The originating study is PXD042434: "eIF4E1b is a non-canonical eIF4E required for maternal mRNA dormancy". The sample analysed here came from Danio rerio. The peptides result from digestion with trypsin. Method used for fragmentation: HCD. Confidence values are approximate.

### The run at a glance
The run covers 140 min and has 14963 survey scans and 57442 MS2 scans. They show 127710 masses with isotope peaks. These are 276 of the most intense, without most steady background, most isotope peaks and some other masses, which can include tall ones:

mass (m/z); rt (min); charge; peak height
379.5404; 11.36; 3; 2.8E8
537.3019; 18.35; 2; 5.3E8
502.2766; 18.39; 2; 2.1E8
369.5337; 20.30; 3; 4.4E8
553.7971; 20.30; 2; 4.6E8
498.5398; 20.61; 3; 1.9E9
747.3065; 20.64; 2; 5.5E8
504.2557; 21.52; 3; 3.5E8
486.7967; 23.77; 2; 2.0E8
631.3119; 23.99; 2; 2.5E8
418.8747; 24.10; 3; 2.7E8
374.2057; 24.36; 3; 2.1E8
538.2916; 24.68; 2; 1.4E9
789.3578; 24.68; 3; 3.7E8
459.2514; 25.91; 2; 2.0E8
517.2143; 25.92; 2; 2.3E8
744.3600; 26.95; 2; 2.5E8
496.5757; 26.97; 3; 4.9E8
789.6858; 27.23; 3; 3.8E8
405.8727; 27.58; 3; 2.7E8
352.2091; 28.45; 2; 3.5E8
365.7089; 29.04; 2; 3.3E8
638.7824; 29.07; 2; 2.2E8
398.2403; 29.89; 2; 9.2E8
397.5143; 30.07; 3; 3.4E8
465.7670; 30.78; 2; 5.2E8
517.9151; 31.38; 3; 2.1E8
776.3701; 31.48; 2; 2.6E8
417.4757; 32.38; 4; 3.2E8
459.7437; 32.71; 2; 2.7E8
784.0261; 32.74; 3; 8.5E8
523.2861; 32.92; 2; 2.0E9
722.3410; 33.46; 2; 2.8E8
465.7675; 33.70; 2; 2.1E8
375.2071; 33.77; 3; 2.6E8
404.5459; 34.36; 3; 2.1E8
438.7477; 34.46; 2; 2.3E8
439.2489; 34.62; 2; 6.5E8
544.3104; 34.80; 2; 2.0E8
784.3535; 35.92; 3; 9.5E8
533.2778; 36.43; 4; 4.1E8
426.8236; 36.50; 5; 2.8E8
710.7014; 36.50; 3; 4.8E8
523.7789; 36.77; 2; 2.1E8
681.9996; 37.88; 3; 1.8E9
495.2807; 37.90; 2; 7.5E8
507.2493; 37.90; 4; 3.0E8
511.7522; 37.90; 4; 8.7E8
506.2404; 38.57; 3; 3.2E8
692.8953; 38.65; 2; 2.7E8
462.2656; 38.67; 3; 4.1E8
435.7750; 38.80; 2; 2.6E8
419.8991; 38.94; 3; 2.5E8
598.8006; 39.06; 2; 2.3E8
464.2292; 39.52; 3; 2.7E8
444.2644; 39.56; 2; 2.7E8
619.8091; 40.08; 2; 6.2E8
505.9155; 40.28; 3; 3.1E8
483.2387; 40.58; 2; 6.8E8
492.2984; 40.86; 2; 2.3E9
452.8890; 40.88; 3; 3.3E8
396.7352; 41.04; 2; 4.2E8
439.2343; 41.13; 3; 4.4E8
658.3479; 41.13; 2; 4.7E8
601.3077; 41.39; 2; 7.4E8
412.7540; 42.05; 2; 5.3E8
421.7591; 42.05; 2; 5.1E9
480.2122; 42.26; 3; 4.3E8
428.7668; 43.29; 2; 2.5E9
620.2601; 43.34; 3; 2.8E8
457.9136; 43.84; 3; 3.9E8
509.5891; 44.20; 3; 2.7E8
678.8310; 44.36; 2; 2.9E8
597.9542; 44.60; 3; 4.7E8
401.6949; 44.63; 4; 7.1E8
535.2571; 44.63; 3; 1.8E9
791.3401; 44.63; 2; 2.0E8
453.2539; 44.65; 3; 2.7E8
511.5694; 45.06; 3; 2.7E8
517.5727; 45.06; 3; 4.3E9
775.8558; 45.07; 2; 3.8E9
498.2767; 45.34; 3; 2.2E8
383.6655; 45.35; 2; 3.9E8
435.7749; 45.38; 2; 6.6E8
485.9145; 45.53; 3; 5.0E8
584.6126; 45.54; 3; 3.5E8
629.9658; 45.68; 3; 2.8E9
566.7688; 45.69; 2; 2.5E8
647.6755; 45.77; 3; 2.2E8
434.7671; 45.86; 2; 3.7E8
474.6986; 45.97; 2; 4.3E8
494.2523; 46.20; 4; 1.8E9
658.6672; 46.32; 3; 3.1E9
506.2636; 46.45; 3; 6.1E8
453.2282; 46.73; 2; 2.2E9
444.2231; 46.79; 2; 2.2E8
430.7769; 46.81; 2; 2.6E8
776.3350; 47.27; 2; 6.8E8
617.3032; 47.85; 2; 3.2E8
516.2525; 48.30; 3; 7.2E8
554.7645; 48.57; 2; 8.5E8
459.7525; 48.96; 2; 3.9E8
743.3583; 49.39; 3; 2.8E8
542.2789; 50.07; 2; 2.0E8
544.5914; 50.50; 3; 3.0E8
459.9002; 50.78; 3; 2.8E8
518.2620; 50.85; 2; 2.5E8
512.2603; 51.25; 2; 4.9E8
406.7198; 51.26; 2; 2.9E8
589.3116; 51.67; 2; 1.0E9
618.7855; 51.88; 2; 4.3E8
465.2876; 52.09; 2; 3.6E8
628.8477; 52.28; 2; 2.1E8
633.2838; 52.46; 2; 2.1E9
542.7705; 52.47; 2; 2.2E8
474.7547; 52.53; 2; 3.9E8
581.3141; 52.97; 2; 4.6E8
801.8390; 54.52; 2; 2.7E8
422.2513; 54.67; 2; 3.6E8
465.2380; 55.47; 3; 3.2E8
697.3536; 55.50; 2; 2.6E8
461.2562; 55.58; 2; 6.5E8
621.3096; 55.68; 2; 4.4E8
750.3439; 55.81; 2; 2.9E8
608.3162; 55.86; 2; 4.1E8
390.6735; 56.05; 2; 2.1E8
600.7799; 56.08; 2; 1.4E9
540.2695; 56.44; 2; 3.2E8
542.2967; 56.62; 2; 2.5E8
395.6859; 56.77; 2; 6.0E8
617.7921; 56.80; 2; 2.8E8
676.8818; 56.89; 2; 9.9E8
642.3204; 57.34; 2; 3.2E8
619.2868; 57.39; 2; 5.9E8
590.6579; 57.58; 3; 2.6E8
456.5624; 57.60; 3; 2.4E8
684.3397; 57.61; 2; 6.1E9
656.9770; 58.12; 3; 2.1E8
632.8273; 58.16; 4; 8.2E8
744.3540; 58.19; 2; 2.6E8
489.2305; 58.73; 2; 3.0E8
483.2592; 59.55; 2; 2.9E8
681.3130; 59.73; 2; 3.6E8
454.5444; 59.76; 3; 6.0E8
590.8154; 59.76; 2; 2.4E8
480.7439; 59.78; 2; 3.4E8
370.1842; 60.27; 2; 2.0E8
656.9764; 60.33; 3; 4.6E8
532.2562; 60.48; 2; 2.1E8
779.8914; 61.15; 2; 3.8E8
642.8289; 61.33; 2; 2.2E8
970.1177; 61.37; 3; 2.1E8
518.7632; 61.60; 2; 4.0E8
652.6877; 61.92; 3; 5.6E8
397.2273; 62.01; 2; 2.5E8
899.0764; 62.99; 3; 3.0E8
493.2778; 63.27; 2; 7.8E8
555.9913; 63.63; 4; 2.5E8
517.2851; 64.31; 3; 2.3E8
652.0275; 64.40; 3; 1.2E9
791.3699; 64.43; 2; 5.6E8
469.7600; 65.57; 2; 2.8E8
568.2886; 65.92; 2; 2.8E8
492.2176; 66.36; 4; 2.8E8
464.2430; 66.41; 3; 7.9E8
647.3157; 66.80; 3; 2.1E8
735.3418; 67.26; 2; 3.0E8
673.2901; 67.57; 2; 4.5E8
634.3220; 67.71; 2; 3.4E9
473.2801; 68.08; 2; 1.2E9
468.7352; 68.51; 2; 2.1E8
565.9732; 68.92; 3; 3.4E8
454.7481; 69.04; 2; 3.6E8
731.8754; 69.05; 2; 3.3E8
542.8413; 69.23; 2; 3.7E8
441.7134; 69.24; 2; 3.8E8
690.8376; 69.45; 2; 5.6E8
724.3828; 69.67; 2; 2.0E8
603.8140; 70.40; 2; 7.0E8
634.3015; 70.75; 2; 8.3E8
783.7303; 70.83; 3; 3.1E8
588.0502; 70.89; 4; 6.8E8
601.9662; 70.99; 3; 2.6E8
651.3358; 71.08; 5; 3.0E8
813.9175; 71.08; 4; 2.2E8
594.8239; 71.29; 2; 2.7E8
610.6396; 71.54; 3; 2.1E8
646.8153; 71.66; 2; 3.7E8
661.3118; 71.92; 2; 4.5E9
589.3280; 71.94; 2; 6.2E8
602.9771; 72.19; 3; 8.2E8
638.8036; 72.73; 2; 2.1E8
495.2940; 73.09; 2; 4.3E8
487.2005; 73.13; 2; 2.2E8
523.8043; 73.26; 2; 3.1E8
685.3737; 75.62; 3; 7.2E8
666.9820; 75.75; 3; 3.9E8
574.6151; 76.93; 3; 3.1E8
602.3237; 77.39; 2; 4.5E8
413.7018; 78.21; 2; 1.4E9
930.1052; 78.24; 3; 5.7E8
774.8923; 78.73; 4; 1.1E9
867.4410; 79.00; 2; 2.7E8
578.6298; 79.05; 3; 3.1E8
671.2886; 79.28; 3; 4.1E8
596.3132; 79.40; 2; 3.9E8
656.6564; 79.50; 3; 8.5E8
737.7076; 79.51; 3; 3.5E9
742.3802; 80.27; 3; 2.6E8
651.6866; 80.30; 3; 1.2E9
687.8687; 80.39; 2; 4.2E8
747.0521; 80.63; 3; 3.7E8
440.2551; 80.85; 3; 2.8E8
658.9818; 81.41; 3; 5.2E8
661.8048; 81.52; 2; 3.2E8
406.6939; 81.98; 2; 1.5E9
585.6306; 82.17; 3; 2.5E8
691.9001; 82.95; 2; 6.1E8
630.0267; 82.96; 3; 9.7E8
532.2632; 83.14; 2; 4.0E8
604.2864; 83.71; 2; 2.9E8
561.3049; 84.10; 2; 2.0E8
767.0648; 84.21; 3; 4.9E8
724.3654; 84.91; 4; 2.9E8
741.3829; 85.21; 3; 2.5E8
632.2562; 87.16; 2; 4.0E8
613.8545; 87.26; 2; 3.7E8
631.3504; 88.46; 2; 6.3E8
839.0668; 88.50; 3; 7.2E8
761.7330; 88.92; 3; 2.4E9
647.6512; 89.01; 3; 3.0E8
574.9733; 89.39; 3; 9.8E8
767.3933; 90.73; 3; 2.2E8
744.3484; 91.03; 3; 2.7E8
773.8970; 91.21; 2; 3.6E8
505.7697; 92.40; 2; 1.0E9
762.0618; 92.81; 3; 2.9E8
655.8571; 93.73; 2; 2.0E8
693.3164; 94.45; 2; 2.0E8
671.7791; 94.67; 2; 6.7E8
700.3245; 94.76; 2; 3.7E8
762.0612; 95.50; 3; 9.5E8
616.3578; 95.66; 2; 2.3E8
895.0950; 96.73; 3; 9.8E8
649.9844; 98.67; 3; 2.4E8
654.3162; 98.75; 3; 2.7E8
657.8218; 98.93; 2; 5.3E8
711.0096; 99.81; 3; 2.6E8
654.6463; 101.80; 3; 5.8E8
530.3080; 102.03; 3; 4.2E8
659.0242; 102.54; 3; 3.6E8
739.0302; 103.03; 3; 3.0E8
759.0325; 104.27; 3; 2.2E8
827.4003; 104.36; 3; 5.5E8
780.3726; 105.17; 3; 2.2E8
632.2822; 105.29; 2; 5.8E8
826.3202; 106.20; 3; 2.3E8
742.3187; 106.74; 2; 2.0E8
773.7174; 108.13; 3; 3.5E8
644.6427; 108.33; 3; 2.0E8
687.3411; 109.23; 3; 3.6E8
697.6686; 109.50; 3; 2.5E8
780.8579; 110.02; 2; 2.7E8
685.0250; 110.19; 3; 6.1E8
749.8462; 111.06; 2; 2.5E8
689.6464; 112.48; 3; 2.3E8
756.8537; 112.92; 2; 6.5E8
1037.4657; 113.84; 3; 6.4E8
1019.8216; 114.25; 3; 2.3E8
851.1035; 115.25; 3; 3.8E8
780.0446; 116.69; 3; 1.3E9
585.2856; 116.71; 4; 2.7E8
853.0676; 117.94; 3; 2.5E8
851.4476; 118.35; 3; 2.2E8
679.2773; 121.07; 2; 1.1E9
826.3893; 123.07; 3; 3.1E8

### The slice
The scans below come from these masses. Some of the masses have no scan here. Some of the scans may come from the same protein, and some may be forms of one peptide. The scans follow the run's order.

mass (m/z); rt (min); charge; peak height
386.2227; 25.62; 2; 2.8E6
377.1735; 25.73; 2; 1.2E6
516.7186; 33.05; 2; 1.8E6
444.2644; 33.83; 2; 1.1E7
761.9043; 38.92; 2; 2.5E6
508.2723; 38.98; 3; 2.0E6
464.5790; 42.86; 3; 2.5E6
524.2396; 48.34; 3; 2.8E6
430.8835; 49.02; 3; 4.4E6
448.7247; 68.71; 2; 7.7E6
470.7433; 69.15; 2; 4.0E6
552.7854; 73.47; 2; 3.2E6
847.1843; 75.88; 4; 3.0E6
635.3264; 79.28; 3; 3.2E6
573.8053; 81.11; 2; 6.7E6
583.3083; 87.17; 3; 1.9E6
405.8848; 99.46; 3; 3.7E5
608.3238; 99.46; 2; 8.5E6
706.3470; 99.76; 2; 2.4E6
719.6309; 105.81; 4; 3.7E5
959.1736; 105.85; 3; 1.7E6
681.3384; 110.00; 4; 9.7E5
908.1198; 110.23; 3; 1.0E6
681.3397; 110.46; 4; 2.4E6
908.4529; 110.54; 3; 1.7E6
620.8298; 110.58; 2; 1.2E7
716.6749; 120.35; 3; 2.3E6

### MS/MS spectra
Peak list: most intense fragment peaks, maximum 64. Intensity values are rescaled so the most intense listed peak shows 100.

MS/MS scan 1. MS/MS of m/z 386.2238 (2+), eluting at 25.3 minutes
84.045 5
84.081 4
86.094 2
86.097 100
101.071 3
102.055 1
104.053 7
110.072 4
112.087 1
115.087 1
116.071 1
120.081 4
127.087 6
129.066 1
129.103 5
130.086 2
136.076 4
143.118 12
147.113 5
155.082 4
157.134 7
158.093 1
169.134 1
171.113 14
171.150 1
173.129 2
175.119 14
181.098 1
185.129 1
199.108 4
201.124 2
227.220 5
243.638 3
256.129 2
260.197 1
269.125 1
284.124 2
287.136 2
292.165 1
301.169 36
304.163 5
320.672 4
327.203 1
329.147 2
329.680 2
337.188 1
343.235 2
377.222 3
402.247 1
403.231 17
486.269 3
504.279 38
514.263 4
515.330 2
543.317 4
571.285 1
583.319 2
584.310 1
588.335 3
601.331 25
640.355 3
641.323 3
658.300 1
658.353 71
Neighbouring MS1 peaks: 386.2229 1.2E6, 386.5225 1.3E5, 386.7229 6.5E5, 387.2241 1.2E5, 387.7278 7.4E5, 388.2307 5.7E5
Proposed sequence: IGPTVER
Confidence: 0.95
From: Spermatogenesis-associated serine-rich protein 2 (spats2, A2VD26)
Matched peaks: 175.119 y1; 304.163 y2; 403.231 y3; 504.279 y4; 601.331 y5; 301.169 y5(2+); 658.353 y6; 329.680 y6(2+); 171.113 b2; 158.093 y1-NH3; 287.136 y2-NH3; 486.269 y4-H2O; 243.638 y4-H2O(2+); 583.319 y5-H2O; 584.310 y5-NH3; 292.165 y5-H2O(2+); 641.323 y6-NH3; 320.672 y6-H2O(2+); 143.118 a2; 127.087 internal GP-CO; 155.082 internal GP; 173.129 internal TV-CO; 181.098 internal PT-H2O; 199.108 internal PT; 201.124 internal TV; 256.129 internal GPT; 84.045 Imm-E-H2O; 86.097 Imm-L/I; 102.055 Imm-E; 112.087 Imm-R-NH3

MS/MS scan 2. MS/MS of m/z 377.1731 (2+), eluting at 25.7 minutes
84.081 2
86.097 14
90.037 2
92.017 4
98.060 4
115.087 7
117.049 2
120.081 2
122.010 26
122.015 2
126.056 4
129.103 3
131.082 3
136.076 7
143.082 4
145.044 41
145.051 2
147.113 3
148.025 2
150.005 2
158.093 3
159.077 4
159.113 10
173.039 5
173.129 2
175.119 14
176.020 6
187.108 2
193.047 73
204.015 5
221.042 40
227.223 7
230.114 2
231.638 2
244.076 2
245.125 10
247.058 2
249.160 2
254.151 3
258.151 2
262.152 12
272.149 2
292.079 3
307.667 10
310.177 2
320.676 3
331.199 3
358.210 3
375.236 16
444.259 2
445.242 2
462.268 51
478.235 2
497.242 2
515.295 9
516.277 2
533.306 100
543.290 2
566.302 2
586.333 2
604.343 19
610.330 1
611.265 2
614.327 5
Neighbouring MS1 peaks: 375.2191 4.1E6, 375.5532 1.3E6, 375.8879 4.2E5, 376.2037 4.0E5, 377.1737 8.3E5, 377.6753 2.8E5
Proposed sequence: C[+45.9877]AASLSR
Confidence: 0.90
From: Spermatogenesis-associated serine-rich protein 2 (spats2, A2VD26)
Matched peaks: 175.119 y1; 262.152 y2; 375.236 y3; 462.268 y4; 231.638 y4(2+); 533.306 y5; 604.343 y6; 221.042 b2; 292.079 b3; 158.093 y1-NH3; 245.125 y2-NH3; 358.210 y3-NH3; 444.259 y4-H2O; 445.242 y4-NH3; 515.295 y5-H2O; 516.277 y5-NH3; 258.151 y5-H2O(2+); 586.333 y6-H2O; 122.010 a1; 193.047 a2; 115.087 internal AA-CO; 131.082 internal AS-CO; 143.082 internal AA; 159.077 internal AS; 230.114 internal AAS; 86.097 Imm-L/I

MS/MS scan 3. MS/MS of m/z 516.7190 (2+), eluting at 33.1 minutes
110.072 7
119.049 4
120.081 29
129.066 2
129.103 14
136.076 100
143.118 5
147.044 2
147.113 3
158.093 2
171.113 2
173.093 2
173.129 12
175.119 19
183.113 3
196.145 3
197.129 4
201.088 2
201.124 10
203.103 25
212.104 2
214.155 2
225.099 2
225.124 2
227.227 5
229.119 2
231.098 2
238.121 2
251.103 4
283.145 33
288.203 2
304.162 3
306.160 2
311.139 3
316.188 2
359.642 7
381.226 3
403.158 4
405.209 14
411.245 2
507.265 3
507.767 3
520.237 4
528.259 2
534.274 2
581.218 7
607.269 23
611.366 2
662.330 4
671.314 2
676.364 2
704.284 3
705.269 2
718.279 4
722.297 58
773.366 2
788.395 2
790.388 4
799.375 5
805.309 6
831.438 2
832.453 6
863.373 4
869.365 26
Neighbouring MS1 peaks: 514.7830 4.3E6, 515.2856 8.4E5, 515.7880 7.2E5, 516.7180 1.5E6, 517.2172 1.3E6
Proposed sequence: YFDSDTER
Confidence: 0.99
From: Eukaryotic translation initiation factor 4 gamma, 3a (eif4g3a, A0A140LGN9)
Matched peaks: 175.119 y1; 304.162 y2; 405.209 y3; 520.237 y4; 607.269 y5; 722.297 y6; 869.365 y7; 311.139 b2; 158.093 y1-NH3; 704.284 y6-H2O; 705.269 y6-NH3; 283.145 a2; 203.103 internal TE-CO; 231.098 internal TE; 120.081 Imm-F; 136.076 Imm-Y

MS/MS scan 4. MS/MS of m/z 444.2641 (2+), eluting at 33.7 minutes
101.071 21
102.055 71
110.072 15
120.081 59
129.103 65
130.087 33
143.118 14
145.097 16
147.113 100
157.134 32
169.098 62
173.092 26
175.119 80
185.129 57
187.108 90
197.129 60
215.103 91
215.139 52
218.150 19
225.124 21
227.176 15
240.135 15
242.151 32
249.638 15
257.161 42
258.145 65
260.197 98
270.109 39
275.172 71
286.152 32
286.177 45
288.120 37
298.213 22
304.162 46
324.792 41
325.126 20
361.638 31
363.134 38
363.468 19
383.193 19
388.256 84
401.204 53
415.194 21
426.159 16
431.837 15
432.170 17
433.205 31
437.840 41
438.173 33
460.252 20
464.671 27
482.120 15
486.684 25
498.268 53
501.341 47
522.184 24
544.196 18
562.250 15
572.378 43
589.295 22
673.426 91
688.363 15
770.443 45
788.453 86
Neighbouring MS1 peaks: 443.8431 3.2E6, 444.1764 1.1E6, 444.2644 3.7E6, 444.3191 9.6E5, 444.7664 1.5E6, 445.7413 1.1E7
Proposed sequence: VDTAIIQK
Confidence: 0.99
From: Eukaryotic translation initiation factor 4 gamma, 3a (eif4g3a, A0A140LGN9)
Matched peaks: 147.113 y1; 275.172 y2; 388.256 y3; 501.341 y4; 572.378 y5; 673.426 y6; 788.453 y7; 215.103 b2; 129.103 y1-H2O; 130.087 y1-NH3; 257.161 y2-H2O; 258.145 y2-NH3; 770.443 y7-H2O; 187.108 a2; 270.109 internal DTA-H2O; 286.177 internal TAI; 288.120 internal DTA; 298.213 internal AII; 401.204 internal DTAI; 101.071 Imm-Q

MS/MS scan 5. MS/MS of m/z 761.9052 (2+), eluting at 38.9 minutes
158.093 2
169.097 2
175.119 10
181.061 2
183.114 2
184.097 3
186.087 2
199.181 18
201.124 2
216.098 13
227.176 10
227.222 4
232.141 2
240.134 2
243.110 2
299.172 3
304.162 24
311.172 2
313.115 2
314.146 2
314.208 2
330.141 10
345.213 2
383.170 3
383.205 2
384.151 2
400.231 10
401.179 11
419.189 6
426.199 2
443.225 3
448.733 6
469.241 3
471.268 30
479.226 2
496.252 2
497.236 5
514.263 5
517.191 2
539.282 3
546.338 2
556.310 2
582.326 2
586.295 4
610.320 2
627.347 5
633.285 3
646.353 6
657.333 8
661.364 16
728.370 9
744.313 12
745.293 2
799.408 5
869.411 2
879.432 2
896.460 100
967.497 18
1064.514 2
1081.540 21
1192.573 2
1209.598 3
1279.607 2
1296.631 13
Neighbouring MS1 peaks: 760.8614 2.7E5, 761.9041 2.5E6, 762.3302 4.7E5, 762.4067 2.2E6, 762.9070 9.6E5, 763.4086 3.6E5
Proposed sequence: LISQNAPAAADAPAGR
Confidence: 0.99
From: Spermatogenesis-associated serine-rich protein 2 (spats2, A2VD26)
Matched peaks: 175.119 y1; 232.141 y2; 400.231 y4; 471.268 y5; 586.295 y6; 657.333 y7; 728.370 y8; 799.408 y9; 896.460 y10; 448.733 y10(2+); 967.497 y11; 1081.540 y12; 1209.598 y13; 1296.631 y14; 227.176 b2; 314.208 b3; 556.310 b5; 627.347 b6; 158.093 y1-NH3; 383.205 y4-NH3; 879.432 y10-NH3; 1064.514 y12-NH3; 1192.573 y13-NH3; 1279.607 y14-NH3; 539.282 b5-NH3; 610.320 b6-NH3; 199.181 a2; 169.097 internal AP; 183.114 internal IS-H2O; 186.087 internal NA; 201.124 internal IS; 216.098 internal SQ; 240.134 internal APA; 243.110 internal QN; 311.172 internal APAA; 314.146 internal QNA; 330.141 internal SQN; 401.179 internal SQNA; 426.199 internal PAAAD; 443.225 internal ISQN; 497.236 internal PAAADA

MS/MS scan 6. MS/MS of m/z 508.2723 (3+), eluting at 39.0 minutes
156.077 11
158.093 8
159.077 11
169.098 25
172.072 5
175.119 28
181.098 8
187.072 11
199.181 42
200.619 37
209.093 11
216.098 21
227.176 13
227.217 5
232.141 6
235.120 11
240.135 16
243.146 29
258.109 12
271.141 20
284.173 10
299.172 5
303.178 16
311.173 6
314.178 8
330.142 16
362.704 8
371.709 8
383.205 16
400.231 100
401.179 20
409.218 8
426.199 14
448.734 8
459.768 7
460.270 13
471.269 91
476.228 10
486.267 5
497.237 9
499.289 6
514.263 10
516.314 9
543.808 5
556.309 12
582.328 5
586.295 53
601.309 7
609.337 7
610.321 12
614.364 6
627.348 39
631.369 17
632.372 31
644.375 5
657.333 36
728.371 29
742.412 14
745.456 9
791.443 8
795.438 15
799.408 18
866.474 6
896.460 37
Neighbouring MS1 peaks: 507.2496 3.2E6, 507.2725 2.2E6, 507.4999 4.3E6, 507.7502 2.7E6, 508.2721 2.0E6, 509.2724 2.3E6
Same neutral mass as scan 5, at another charge and at about the same time. Recurring here: that scan's y4, y5, y6, y7, y8, y9, y10 and y10(2+).
Proposed sequence: LISQNAPAAADAPAGR
Confidence: 0.99
From: Spermatogenesis-associated serine-rich protein 2 (spats2, A2VD26)
Matched peaks: 175.119 y1; 232.141 y2; 303.178 y3; 400.231 y4; 200.619 y4(2+); 471.269 y5; 586.295 y6; 657.333 y7; 728.371 y8; 799.408 y9; 896.460 y10; 448.734 y10(2+); 227.176 b2; 556.309 b5; 627.348 b6; 795.438 b8; 866.474 b9; 158.093 y1-NH3; 383.205 y4-NH3; 609.337 b6-H2O; 610.321 b6-NH3; 199.181 a2; 159.077 internal AD-CO; 169.098 internal AP; 187.072 internal AD; 216.098 internal SQ; 240.135 internal APA; 258.109 internal AAD; 311.173 internal APAA; 330.142 internal SQN; 401.179 internal SQNA; 426.199 internal PAAAD; 497.237 internal PAAADA

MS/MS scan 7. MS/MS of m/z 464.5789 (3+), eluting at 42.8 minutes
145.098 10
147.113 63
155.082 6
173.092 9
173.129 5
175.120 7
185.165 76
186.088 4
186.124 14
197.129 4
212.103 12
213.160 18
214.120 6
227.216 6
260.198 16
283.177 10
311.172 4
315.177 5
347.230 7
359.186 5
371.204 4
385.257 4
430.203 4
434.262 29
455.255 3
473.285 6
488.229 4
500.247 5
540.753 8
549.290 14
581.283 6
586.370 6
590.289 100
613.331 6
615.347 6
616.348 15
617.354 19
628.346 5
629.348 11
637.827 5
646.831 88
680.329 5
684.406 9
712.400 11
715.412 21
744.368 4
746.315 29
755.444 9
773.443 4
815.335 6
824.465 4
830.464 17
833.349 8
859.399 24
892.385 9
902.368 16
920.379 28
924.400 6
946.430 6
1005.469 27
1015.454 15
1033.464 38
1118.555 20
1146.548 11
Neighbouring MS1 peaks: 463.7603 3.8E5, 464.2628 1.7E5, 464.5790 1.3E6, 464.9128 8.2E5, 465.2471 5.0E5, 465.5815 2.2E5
Proposed sequence: VLVRDEMDSSIK
Confidence: 0.99
From: Spermatogenesis-associated serine-rich protein 2 (spats2, A2VD26)
Matched peaks: 147.113 y1; 260.198 y2; 347.230 y3; 434.262 y4; 549.290 y5; 680.329 y6; 924.400 y8; 540.753 y9(2+); 590.289 y10(2+); 646.831 y11(2+); 213.160 b2; 712.400 b6; 581.283 y10-H2O(2+); 637.827 y11-H2O(2+); 283.177 b5-H2O(2+); 185.165 a2; 684.406 a6; 371.204 internal VRD; 500.247 internal VRDE

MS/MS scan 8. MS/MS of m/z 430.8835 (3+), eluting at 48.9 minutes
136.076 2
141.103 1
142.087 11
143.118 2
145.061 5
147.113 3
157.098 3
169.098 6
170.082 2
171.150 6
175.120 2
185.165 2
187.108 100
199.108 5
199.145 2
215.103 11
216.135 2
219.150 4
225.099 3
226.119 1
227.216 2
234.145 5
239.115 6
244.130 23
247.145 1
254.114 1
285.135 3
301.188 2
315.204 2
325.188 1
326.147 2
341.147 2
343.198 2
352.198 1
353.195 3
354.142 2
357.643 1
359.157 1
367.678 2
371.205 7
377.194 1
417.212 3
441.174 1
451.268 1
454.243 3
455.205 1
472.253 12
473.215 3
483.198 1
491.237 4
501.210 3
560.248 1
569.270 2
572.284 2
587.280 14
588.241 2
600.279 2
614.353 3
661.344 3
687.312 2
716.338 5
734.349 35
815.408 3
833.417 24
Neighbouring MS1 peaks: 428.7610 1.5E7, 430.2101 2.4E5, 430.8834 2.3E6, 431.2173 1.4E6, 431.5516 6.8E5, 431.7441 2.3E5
Proposed sequence: DVSGVVFDTHSK
Confidence: 0.99
From: Spermatogenesis-associated serine-rich protein 2 (spats2, A2VD26)
Matched peaks: 147.113 y1; 234.145 y2; 371.205 y3; 472.253 y4; 587.280 y5; 734.349 y6; 367.678 y6(2+); 833.417 y7; 417.212 y7(2+); 215.103 b2; 359.157 b4; 216.135 y2-H2O; 353.195 y3-H2O; 454.243 y4-H2O; 569.270 y5-H2O; 285.135 y5-H2O(2+); 716.338 y6-H2O; 815.408 y7-H2O; 341.147 b4-H2O; 187.108 a2; 145.061 internal SG; 157.098 internal GV; 171.150 internal VV-CO; 199.145 internal VV; 219.150 internal VF-CO; 225.099 internal HS; 226.119 internal VSG-H2O; 239.115 internal TH; 244.130 internal VSG; 247.145 internal VF; 326.147 internal THS; 343.198 internal VSGV; 354.142 internal DTH; 441.174 internal DTHS; 501.210 internal FDTH

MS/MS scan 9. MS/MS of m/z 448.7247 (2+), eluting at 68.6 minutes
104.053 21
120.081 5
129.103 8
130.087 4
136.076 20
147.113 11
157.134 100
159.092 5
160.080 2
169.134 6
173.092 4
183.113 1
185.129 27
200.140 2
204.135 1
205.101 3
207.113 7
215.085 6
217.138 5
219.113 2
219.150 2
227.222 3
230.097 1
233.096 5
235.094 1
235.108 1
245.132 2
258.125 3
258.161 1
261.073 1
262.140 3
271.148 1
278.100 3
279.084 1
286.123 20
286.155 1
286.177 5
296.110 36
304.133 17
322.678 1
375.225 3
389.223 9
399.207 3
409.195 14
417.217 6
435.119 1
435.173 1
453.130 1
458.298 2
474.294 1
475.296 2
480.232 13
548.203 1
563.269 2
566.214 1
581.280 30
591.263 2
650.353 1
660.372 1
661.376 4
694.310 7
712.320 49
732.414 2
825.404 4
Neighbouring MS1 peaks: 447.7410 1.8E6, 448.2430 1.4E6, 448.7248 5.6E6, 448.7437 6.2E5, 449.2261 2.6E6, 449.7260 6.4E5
Proposed sequence: ALMTAIC[+45.9877]K
Confidence: 0.90
From: Eukaryotic translation initiation factor 4 gamma, 3a (eif4g3a, A0A140LGN9)
Matched peaks: 147.113 y1; 296.110 y2; 409.195 y3; 480.232 y4; 581.280 y5; 712.320 y6; 825.404 y7; 185.129 b2; 417.217 b4; 129.103 y1-H2O; 130.087 y1-NH3; 278.100 y2-H2O; 279.084 y2-NH3; 563.269 y5-H2O; 694.310 y6-H2O; 399.207 b4-H2O; 157.134 a2; 389.223 a4; 173.092 internal TA; 205.101 internal MT-CO; 215.085 internal MT-H2O; 217.138 internal LM-CO; 233.096 internal MT; 245.132 internal LM; 286.123 internal MTA-H2O; 286.177 internal TAI; 304.133 internal MTA; 435.173 internal TAIC[+45.9877]; 104.053 Imm-M

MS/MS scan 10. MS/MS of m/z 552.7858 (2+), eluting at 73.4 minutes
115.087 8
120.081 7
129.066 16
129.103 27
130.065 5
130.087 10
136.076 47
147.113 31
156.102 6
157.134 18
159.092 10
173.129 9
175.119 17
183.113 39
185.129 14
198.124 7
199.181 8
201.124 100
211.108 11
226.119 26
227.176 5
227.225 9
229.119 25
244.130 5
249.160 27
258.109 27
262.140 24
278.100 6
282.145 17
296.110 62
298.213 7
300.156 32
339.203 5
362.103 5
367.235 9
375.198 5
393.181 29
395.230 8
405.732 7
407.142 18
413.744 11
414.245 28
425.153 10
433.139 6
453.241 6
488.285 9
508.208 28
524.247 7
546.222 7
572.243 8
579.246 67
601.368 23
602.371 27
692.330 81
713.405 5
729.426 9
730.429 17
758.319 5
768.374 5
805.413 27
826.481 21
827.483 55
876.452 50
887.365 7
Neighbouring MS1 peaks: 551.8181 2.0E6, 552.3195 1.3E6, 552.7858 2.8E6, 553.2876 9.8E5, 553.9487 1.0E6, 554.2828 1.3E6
Proposed sequence: EVALLADMDK
Confidence: 0.99
From: Spermatogenesis-associated serine-rich protein 2 (spats2, A2VD26)
Matched peaks: 147.113 y1; 262.140 y2; 393.181 y3; 508.208 y4; 579.246 y5; 692.330 y6; 805.413 y7; 876.452 y8; 229.119 b2; 300.156 b3; 129.103 y1-H2O; 130.087 y1-NH3; 244.130 y2-H2O; 211.108 b2-H2O; 282.145 b3-H2O; 395.230 b4-H2O; 201.124 a2; 157.134 internal AL-CO; 185.129 internal AL; 199.181 internal LL-CO; 227.176 internal LL; 298.213 internal ALL; 362.103 internal DMD; 433.139 internal ADMD
Probable second peptide in the scan: YLPQLLAER [z=2] - 175.119 y1; 375.198 y3; 488.285 y4; 601.368 y5; 729.426 y6; 826.481 y7

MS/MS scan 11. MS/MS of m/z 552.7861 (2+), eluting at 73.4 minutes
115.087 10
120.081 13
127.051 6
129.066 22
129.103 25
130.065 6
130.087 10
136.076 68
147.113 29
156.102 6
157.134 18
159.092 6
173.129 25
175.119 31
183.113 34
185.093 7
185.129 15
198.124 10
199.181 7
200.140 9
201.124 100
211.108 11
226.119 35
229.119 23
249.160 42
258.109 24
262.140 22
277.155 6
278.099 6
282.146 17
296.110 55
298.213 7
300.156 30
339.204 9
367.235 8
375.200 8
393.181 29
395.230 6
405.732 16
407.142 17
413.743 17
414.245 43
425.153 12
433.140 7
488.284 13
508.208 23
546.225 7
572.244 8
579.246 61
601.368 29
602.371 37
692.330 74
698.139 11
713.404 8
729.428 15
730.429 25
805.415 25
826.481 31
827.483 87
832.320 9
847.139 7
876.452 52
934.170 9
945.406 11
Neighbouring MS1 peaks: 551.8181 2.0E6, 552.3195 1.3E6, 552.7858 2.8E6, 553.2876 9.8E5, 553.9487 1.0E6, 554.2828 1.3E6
Same precursor as scan 10 and at about the same time. Recurring here: scan 10's y1, y2, y3, y4, y5, y6, y7 and y8.
Proposed sequence: EVALLADMDK
Confidence: 0.99
From: Spermatogenesis-associated serine-rich protein 2 (spats2, A2VD26)
Matched peaks: 147.113 y1; 262.140 y2; 393.181 y3; 508.208 y4; 579.246 y5; 692.330 y6; 805.415 y7; 876.452 y8; 229.119 b2; 300.156 b3; 129.103 y1-H2O; 130.087 y1-NH3; 211.108 b2-H2O; 282.146 b3-H2O; 395.230 b4-H2O; 201.124 a2; 298.213 internal ALL; 433.140 internal ADMD
Probable second peptide in the scan: YLPQLLAER [z=2] - 175.119 y1; 277.155 b2; 375.200 y3; 488.284 y4; 601.368 y5; 729.428 y6; 826.481 y7

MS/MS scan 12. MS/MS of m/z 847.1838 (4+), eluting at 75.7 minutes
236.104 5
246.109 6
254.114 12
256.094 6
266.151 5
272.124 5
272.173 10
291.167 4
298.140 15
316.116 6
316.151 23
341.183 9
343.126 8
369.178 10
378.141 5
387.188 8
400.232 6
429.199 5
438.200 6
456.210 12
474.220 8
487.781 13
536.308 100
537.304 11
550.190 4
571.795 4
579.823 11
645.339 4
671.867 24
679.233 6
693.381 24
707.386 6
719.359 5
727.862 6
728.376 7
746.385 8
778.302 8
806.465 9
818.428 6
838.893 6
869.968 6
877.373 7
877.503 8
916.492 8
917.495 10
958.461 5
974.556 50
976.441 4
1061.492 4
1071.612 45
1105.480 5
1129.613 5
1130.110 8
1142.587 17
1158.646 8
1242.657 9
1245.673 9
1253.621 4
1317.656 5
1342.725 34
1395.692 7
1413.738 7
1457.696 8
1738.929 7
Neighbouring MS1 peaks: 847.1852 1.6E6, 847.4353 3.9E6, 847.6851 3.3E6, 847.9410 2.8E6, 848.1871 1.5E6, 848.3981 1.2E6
Proposed sequence: LDSASLDAEPEPIAHTPDIAPSSPPALGVHQPR
Confidence: 0.99
From: Spermatogenesis-associated serine-rich protein 2 (spats2, A2VD26)
Matched peaks: 272.173 y2; 400.232 y3; 693.381 y6; 806.465 y7; 877.503 y8; 974.556 y9; 487.781 y9(2+); 1071.612 y10; 536.308 y10(2+); 1158.646 y11; 579.823 y11(2+); 1245.673 y12; 1342.725 y13; 671.867 y13(2+); 707.386 y14(2+); 1738.929 y17; 869.968 y17(2+); 1129.613 y22(2+); 1242.657 y24(2+); 316.151 b3; 387.188 b4; 474.220 b5; 298.140 b3-H2O; 369.178 b4-H2O; 456.210 b5-H2O; 246.109 internal SAS; 254.114 internal PSS-H2O; 266.151 internal PPA; 272.124 internal PSS; 316.116 internal DAE; 429.199 internal LDAE; 645.339 internal PEPIAH; 1130.110 y22(2+) 13C

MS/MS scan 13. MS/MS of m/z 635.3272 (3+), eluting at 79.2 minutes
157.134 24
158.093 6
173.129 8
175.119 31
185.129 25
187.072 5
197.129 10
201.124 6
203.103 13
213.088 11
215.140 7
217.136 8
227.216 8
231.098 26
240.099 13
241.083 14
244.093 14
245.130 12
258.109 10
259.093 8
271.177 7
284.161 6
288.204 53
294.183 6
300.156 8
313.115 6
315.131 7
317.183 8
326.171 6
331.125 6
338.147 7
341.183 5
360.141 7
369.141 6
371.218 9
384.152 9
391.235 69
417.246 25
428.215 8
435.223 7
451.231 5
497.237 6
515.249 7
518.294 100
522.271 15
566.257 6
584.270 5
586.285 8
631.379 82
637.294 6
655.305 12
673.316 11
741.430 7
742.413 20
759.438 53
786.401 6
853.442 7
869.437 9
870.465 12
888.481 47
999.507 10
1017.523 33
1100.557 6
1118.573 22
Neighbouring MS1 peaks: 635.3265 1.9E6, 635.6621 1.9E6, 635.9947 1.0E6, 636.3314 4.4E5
Proposed sequence: LADQSASLTEEQLTELR
Confidence: 0.99
From: Spermatogenesis-associated serine-rich protein 2 (spats2, A2VD26)
Matched peaks: 175.119 y1; 288.204 y2; 417.246 y3; 518.294 y4; 631.379 y5; 759.438 y6; 888.481 y7; 1017.523 y8; 1118.573 y9; 185.129 b2; 300.156 b3; 428.215 b4; 515.249 b5; 586.285 b6; 673.316 b7; 786.401 b8; 158.093 y1-NH3; 271.177 y2-NH3; 741.430 y6-H2O; 742.413 y6-NH3; 371.218 y6-H2O(2+); 870.465 y7-H2O; 999.507 y8-H2O; 1100.557 y9-H2O; 497.237 b5-H2O; 655.305 b7-H2O; 869.437 b9-H2O; 157.134 a2; 173.129 internal SL-CO; 187.072 internal AD; 197.129 internal LT-H2O; 201.124 internal SL; 203.103 internal TE-CO; 213.088 internal TE-H2O; 215.140 internal LT; 231.098 internal TE; 240.099 internal EQ-H2O; 241.083 internal EE-H2O; 244.093 internal DQ; 258.109 internal EQ; 259.093 internal EE; 313.115 internal DQS-H2O; 315.131 internal ADQ; 331.125 internal DQS; 360.141 internal TEE

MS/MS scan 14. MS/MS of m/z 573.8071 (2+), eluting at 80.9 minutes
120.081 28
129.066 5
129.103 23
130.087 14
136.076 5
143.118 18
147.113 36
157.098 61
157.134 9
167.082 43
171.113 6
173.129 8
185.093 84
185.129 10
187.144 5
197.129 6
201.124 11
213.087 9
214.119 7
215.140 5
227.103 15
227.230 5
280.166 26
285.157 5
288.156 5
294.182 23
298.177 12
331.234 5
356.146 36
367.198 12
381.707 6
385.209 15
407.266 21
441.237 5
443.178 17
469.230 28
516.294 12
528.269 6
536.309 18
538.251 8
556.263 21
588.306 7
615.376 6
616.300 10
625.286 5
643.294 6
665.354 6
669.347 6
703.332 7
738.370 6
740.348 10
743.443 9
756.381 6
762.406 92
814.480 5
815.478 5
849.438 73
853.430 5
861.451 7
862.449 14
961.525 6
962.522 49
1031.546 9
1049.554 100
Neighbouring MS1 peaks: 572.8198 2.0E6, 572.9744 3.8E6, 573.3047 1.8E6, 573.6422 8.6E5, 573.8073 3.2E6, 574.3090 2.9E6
Proposed sequence: PSLSPEELFK
Confidence: 0.99
From: Eukaryotic translation initiation factor 4 gamma, 3a (eif4g3a, A0A140LGN9)
Matched peaks: 147.113 y1; 294.182 y2; 407.266 y3; 536.309 y4; 665.354 y5; 762.406 y6; 381.707 y6(2+); 849.438 y7; 962.522 y8; 1049.554 y9; 185.093 b2; 298.177 b3; 385.209 b4; 740.348 b7; 853.430 b8; 129.103 y1-H2O; 130.087 y1-NH3; 1031.546 y9-H2O; 167.082 b2-H2O; 280.166 b3-H2O; 367.198 b4-H2O; 157.098 a2; 173.129 internal SL-CO; 201.124 internal SL; 227.103 internal PE; 288.156 internal SLS; 356.146 internal PEE; 443.178 internal SPEE; 469.230 internal PEEL; 616.300 internal PEELF; 120.081 Imm-F

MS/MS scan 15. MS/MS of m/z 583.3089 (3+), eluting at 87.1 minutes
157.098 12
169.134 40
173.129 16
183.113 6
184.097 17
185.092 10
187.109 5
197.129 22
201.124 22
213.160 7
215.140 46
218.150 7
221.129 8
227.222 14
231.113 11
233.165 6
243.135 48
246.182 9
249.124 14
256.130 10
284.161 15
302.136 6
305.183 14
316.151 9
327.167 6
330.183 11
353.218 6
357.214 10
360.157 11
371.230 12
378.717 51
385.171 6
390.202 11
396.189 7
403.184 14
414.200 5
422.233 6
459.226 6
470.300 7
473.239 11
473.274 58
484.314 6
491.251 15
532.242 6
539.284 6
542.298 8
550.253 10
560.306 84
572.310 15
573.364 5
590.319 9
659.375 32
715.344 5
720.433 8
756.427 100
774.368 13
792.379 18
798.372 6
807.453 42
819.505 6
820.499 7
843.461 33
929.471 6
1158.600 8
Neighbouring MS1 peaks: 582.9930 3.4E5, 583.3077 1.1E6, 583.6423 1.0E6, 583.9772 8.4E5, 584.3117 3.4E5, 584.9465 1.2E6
Proposed sequence: LEFTVSDISPVSPASAK
Confidence: 0.99
From: Eukaryotic translation initiation factor 4 gamma, 3a (eif4g3a, A0A140LGN9)
Matched peaks: 218.150 y2; 305.183 y3; 473.274 y5; 560.306 y6; 659.375 y7; 756.427 y8; 378.717 y8(2+); 843.461 y9; 422.233 y9(2+); 1158.600 y12; 243.135 b2; 390.202 b3; 491.251 b4; 590.319 b5; 792.379 b7; 201.124 y2-NH3; 542.298 y6-H2O; 473.239 b4-H2O; 572.310 b5-H2O; 774.368 b7-H2O; 215.140 a2; 157.098 internal SP-CO; 169.134 internal PV-CO; 185.092 internal SP; 187.109 internal VS; 197.129 internal PV; 221.129 internal FT-CO; 231.113 internal FT-H2O; 249.124 internal FT; 256.130 internal SPA; 284.161 internal SPV; 302.136 internal VSD; 316.151 internal SDI; 327.167 internal PASA; 403.184 internal TVSD; 539.284 internal PVSPAS

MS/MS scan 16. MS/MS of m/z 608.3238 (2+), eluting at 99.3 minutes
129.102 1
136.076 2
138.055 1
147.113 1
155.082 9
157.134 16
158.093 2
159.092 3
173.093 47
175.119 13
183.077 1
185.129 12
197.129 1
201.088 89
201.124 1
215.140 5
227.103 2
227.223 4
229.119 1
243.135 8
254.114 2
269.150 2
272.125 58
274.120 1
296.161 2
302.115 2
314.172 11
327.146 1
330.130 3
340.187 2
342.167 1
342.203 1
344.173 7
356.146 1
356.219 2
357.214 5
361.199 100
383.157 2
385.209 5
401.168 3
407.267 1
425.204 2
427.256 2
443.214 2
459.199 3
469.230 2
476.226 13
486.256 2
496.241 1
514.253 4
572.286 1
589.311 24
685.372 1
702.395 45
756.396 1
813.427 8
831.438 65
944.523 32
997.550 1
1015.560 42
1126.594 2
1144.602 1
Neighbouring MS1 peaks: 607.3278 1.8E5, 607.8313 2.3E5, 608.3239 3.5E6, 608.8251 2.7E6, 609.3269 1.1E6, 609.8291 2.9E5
Proposed sequence: AEALEILDWR
Confidence: 0.99
From: Spermatogenesis-associated serine-rich protein 2 (spats2, A2VD26)
Matched peaks: 175.119 y1; 361.199 y2; 476.226 y3; 589.311 y4; 702.395 y5; 831.438 y6; 944.523 y7; 1015.560 y8; 1144.602 y9; 201.088 b2; 272.125 b3; 385.209 b4; 514.253 b5; 158.093 y1-NH3; 344.173 y2-NH3; 459.199 y3-NH3; 572.286 y4-NH3; 685.372 y5-NH3; 813.427 y6-H2O; 997.550 y8-H2O; 1126.594 y9-H2O; 183.077 b2-H2O; 254.114 b3-H2O; 496.241 b5-H2O; 173.093 a2; 357.214 a4; 486.256 a5; 157.134 internal AL-CO; 185.129 internal AL; 201.124 internal LD-CO; 215.140 internal LE-CO; 229.119 internal LD; 243.135 internal LE; 274.120 internal DW-CO; 296.161 internal EAL-H2O; 302.115 internal DW; 314.172 internal EAL; 342.203 internal ILD; 356.219 internal LEI; 427.256 internal ALEI; 443.214 internal EALE; 159.092 Imm-W

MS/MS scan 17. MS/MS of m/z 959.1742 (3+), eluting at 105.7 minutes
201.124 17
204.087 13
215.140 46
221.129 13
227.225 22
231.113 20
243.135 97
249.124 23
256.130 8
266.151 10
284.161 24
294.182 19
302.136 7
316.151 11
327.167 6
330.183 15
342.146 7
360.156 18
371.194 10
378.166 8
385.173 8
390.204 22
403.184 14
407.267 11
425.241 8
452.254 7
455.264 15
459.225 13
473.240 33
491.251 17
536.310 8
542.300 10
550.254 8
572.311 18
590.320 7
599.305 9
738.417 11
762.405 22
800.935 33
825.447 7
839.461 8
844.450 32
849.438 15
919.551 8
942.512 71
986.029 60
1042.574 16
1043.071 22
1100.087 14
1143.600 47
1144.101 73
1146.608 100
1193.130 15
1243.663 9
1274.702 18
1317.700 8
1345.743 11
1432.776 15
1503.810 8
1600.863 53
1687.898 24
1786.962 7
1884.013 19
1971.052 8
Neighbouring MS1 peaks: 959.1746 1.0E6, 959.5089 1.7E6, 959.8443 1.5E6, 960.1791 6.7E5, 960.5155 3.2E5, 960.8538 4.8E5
Against scan 15, the neutral mass is about 1127.60 Da heavier. The peaks in common include that scan's b2, b3, b4 and b5. Moved by the same mass: scan 15's y2 to 1345.743 (y12 here), y3 to 1432.776 (y13 here), y5 to 1600.863 (y15 here), y6 to 1687.898 (y16 here), y7 to 1786.962 (y17 here).
Proposed sequence: LEFTVSDISPVSPASAKPSLSPEELFK
Confidence: 0.99
From: Eukaryotic translation initiation factor 4 gamma, 3a (eif4g3a, A0A140LGN9)
Matched peaks: 294.182 y2; 407.267 y3; 536.310 y4; 762.405 y6; 849.438 y7; 1146.608 y10; 1274.702 y11; 1345.743 y12; 1432.776 y13; 1503.810 y14; 1600.863 y15; 800.935 y15(2+); 1687.898 y16; 844.450 y16(2+); 1786.962 y17; 1884.013 y18; 942.512 y18(2+); 1971.052 y19; 986.029 y19(2+); 1042.574 y20(2+); 1100.087 y21(2+); 1143.600 y22(2+); 1193.130 y23(2+); 1243.663 y24(2+); 243.135 b2; 390.204 b3; 491.251 b4; 590.320 b5; 473.240 b4-H2O; 572.311 b5-H2O; 215.140 a2; 201.124 internal TV; 221.129 internal FT-CO; 231.113 internal FT-H2O; 249.124 internal FT; 256.130 internal SPA; 266.151 internal SPV-H2O; 284.161 internal SPV; 302.136 internal VSD; 316.151 internal SDI; 327.167 internal PASA; 360.156 internal EFT-H2O; 371.194 internal SPVS; 378.166 internal EFT; 403.184 internal TVSD; 452.254 internal PVSPA; 455.264 internal PASAK; 1043.071 y20(2+) 13C; 1144.101 y22(2+) 13C

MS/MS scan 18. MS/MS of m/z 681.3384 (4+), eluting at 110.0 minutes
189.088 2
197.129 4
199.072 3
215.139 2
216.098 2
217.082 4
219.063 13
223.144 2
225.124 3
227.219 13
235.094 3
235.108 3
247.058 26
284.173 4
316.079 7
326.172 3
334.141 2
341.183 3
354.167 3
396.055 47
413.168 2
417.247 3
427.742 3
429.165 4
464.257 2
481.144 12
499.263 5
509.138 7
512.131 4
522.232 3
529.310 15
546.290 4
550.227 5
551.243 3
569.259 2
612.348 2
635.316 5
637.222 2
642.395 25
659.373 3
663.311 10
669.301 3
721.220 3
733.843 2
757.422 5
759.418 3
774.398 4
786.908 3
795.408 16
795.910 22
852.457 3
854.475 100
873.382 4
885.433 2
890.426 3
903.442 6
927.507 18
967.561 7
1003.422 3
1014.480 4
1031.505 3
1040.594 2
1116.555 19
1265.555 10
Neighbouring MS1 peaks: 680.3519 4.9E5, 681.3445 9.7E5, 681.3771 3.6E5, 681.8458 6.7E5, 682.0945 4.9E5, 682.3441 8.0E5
Proposed sequence: ESGLNWADFLPEGEHLPAFISQHK
Confidence: 0.90
From: Eukaryotic translation initiation factor 4 gamma, 3a (eif4g3a, A0A140LGN9)
Matched peaks: 284.173 y2; 499.263 y4; 612.348 y5; 759.418 y6; 927.507 y8; 464.257 y8(2+); 1040.594 y9; 795.408 y14(2+); 217.082 b2; 873.382 b8; 199.072 b2-H2O; 669.301 b6-H2O; 1003.422 b9-NH3; 189.088 a2; 795.910 y14(2+) 13C

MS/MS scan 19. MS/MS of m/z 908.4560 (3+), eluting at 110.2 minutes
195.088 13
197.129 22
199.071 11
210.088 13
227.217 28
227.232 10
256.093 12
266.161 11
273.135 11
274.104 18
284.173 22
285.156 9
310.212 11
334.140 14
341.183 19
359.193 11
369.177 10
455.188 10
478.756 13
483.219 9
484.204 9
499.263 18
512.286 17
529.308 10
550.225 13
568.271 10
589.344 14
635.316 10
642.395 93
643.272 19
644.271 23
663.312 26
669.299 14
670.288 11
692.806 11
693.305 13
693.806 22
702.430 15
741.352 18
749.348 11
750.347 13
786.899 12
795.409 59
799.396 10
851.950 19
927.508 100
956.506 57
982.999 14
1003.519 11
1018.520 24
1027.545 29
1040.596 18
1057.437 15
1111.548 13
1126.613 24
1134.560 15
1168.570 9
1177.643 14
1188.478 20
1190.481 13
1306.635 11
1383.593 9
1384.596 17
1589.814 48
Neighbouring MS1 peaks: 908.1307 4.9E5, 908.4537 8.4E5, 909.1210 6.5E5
Proposed sequence: ESGLNWADFLPEGEHLPAFISQHK as its M+1 isotope
Confidence: 0.90
From: Eukaryotic translation initiation factor 4 gamma, 3a (eif4g3a, A0A140LGN9)
Matched peaks: 284.173 y2; 499.263 y4; 927.508 y8; 1040.596 y9; 1177.643 y10; 1589.814 y14; 795.409 y14(2+); 851.950 y15(2+); 982.999 y17(2+); 1018.520 y18(2+); 1111.548 y19(2+); 1168.570 y20(2+); 274.104 b3; 266.161 y2-H2O; 512.286 y9-NH3(2+); 786.899 y14-NH3(2+); 199.071 b2-H2O; 256.093 b3-H2O; 369.177 b4-H2O; 483.219 b5-H2O; 484.204 b5-NH3; 669.299 b6-H2O; 670.288 b6-NH3; 285.156 internal GLN; 334.140 internal ADF; 550.225 internal PEGEH; 663.312 internal PEGEHL

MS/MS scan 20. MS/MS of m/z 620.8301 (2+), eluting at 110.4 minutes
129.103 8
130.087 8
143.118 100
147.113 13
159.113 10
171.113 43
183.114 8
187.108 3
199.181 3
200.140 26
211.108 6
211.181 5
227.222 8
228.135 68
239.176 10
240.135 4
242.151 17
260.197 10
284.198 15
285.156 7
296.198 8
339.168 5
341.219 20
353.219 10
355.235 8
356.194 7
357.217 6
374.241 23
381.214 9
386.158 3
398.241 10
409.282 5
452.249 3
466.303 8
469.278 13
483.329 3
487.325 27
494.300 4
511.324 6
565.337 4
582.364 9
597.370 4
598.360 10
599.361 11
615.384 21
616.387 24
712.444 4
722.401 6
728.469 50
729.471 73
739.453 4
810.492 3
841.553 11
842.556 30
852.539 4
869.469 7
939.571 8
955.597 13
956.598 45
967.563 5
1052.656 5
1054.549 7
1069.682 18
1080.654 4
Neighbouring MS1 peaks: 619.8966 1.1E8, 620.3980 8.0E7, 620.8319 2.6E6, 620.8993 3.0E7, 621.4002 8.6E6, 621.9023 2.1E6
Proposed sequence: none found
Part of the spectrum fits: GILNILQLNLK [z=2] - 147.113 y1; 171.113 b2; 260.197 y2; 284.198 b3; 374.241 y3; 398.241 b4; 487.325 y4; 511.324 b5; 615.384 y5; 728.469 y6; 841.553 y7; 955.597 y8

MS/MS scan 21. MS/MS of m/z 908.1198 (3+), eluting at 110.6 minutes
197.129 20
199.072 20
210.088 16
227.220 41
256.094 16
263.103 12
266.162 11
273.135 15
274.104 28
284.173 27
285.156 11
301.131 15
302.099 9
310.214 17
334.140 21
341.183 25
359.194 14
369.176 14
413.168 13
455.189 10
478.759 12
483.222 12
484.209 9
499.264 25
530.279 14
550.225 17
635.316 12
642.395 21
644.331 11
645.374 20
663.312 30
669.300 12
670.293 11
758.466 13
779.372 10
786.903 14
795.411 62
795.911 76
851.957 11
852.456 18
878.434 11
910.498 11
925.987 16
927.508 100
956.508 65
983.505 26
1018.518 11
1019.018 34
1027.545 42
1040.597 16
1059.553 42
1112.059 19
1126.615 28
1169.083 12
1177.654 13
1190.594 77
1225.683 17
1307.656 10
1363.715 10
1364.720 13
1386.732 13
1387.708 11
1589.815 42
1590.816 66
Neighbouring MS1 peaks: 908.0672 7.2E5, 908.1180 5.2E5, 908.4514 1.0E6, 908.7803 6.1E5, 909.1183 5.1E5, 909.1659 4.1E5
The same neutral mass as scan 18, at another charge. Shared peaks include scan 18's y2, y4, y8, y9 and y14(2+).
Proposed sequence: ESGLNWADFLPEGEHLPAFISQHK
Confidence: 0.90
From: Eukaryotic translation initiation factor 4 gamma, 3a (eif4g3a, A0A140LGN9)
Matched peaks: 284.173 y2; 499.264 y4; 927.508 y8; 1040.597 y9; 1177.654 y10; 1363.715 y12; 1589.815 y14; 795.411 y14(2+); 851.957 y15(2+); 1018.518 y18(2+); 274.104 b3; 266.162 y2-H2O; 786.903 y14-NH3(2+); 199.072 b2-H2O; 256.094 b3-H2O; 369.176 b4-H2O; 483.222 b5-H2O; 484.209 b5-NH3; 669.300 b6-H2O; 670.293 b6-NH3; 285.156 internal GLN; 334.140 internal ADF; 413.168 internal PEGE; 550.225 internal PEGEH; 663.312 internal PEGEHL; 795.911 y14(2+) 13C; 852.456 y15(2+) 13C; 1364.720 y12 13C; 1590.816 y14 13C

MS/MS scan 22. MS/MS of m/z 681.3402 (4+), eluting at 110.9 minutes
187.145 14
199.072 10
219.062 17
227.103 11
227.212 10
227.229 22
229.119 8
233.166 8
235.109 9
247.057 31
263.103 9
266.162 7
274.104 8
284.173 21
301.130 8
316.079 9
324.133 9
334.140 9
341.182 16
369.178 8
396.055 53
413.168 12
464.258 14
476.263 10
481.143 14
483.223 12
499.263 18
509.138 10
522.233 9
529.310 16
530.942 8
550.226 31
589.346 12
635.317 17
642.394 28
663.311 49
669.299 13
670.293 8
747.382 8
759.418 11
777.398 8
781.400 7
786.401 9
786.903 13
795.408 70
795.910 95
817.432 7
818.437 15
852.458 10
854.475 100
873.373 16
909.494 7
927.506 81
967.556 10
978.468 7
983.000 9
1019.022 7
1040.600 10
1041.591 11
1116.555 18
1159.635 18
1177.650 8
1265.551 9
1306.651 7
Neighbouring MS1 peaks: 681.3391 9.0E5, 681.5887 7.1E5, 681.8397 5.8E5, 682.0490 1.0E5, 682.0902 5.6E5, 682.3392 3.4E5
The same neutral mass as scan 21, in a different charge state and at about the same time. Recurring here: scan 21's b3, y2, y4, y8, y9, y10 and y14(2+).
Proposed sequence: ESGLNWADFLPEGEHLPAFISQHK
Confidence: 0.90
From: Eukaryotic translation initiation factor 4 gamma, 3a (eif4g3a, A0A140LGN9)
Matched peaks: 284.173 y2; 499.263 y4; 759.418 y6; 927.506 y8; 464.258 y8(2+); 1040.600 y9; 1177.650 y10; 795.408 y14(2+); 983.000 y17(2+); 274.104 b3; 873.373 b8; 266.162 y2-H2O; 909.494 y8-H2O; 1159.635 y10-H2O; 786.401 y14-H2O(2+); 786.903 y14-NH3(2+); 199.072 b2-H2O; 369.178 b4-H2O; 483.223 b5-H2O; 669.299 b6-H2O; 324.133 internal GEH; 334.140 internal ADF; 413.168 internal PEGE; 550.226 internal PEGEH; 663.311 internal PEGEHL; 795.910 y14(2+) 13C

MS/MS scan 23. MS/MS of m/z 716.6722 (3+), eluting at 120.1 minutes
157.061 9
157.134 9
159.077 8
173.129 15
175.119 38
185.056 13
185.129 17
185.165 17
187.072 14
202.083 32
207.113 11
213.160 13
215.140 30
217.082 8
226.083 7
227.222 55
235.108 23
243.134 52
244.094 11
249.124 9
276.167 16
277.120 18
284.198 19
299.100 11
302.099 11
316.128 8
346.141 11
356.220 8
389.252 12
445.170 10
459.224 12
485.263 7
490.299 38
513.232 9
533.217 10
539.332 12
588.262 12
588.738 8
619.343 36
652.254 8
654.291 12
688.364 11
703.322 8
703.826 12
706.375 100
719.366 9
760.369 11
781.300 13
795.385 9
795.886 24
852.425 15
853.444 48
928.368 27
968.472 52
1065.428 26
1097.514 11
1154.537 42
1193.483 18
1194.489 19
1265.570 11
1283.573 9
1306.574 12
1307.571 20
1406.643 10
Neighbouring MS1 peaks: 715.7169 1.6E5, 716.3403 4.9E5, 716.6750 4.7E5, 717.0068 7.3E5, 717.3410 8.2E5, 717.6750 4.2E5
Proposed sequence: SNNEIALVLQ[+0.9840]HFENC[+45.9877]VDR
Confidence: 0.80
Other contenders: SNNEIALVLQHFENC[+45.9877]VDR as its M+1 isotope (0.05)
From: Spermatogenesis-associated serine-rich protein 2 (spats2, A2VD26)
Matched peaks (best match): 175.119 y1; 652.254 y5; 781.300 y6; 928.368 y7; 1065.428 y8; 533.217 y8(2+); 1194.489 y9; 1307.571 y10; 654.291 y10(2+); 1406.643 y11; 703.826 y11(2+); 760.369 y12(2+); 795.886 y13(2+); 852.425 y14(2+); 202.083 b2; 316.128 b3; 445.170 b4; 588.738 y9-H2O(2+); 185.056 b2-NH3; 299.100 b3-NH3; 284.198 internal ALV

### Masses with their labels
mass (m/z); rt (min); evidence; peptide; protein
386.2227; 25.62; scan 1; IGPTVER; spats2
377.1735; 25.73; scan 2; C[+45.9877]AASLSR; spats2
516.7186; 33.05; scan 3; YFDSDTER; eif4g3a
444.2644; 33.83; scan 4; VDTAIIQK; eif4g3a
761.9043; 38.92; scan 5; LISQNAPAAADAPAGR; spats2
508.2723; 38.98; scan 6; LISQNAPAAADAPAGR; spats2
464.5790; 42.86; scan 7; VLVRDEMDSSIK; spats2
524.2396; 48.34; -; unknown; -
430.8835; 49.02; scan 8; DVSGVVFDTHSK; spats2
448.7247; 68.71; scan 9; ALMTAIC[+45.9877]K; eif4g3a
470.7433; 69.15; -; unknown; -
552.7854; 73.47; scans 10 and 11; EVALLADMDK; spats2
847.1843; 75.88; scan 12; LDSASLDAEPEPIAHTPDIAPSSPPALGVHQPR; spats2
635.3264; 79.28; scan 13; LADQSASLTEEQLTELR; spats2
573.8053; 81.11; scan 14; PSLSPEELFK; eif4g3a
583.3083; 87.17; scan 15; LEFTVSDISPVSPASAK; eif4g3a
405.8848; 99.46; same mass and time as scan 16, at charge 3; AEALEILDWR; spats2
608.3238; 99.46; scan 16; AEALEILDWR; spats2
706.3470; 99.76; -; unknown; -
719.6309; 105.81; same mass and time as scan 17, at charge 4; LEFTVSDISPVSPASAKPSLSPEELFK; eif4g3a
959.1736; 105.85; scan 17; LEFTVSDISPVSPASAKPSLSPEELFK; eif4g3a
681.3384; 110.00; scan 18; ESGLNWADFLPEGEHLPAFISQHK; eif4g3a
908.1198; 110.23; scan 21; ESGLNWADFLPEGEHLPAFISQHK; eif4g3a
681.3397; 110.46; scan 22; ESGLNWADFLPEGEHLPAFISQHK; eif4g3a
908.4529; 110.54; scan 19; ESGLNWADFLPEGEHLPAFISQHK as its M+1 isotope; eif4g3a
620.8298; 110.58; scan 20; unknown; -
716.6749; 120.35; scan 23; SNNEIALVLQ[+0.9840]HFENC[+45.9877]VDR (uncertain); spats2

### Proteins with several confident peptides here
- Scans 1, 2, 5, 6, 7, 8, 10, 11, 12, 13, 16 and 23: 10 peptides of Spermatogenesis-associated serine-rich protein 2 (spats2, A2VD26). These scans cover residues 9-20, 47-64, 144-176, 182-197, 199-205, 213-219, 222-233, 250-259, 262-271 and 281-297 of its 460 residues.
- Scans 3, 4, 9, 14, 15, 17, 18, 19, 21 and 22: 7 peptides of Eukaryotic translation initiation factor 4 gamma, 3a (eif4g3a, A0A140LGN9). These scans cover residues 1504-1554, 1591-1598, 1610-1617 and 1625-1632 of its 1711 residues.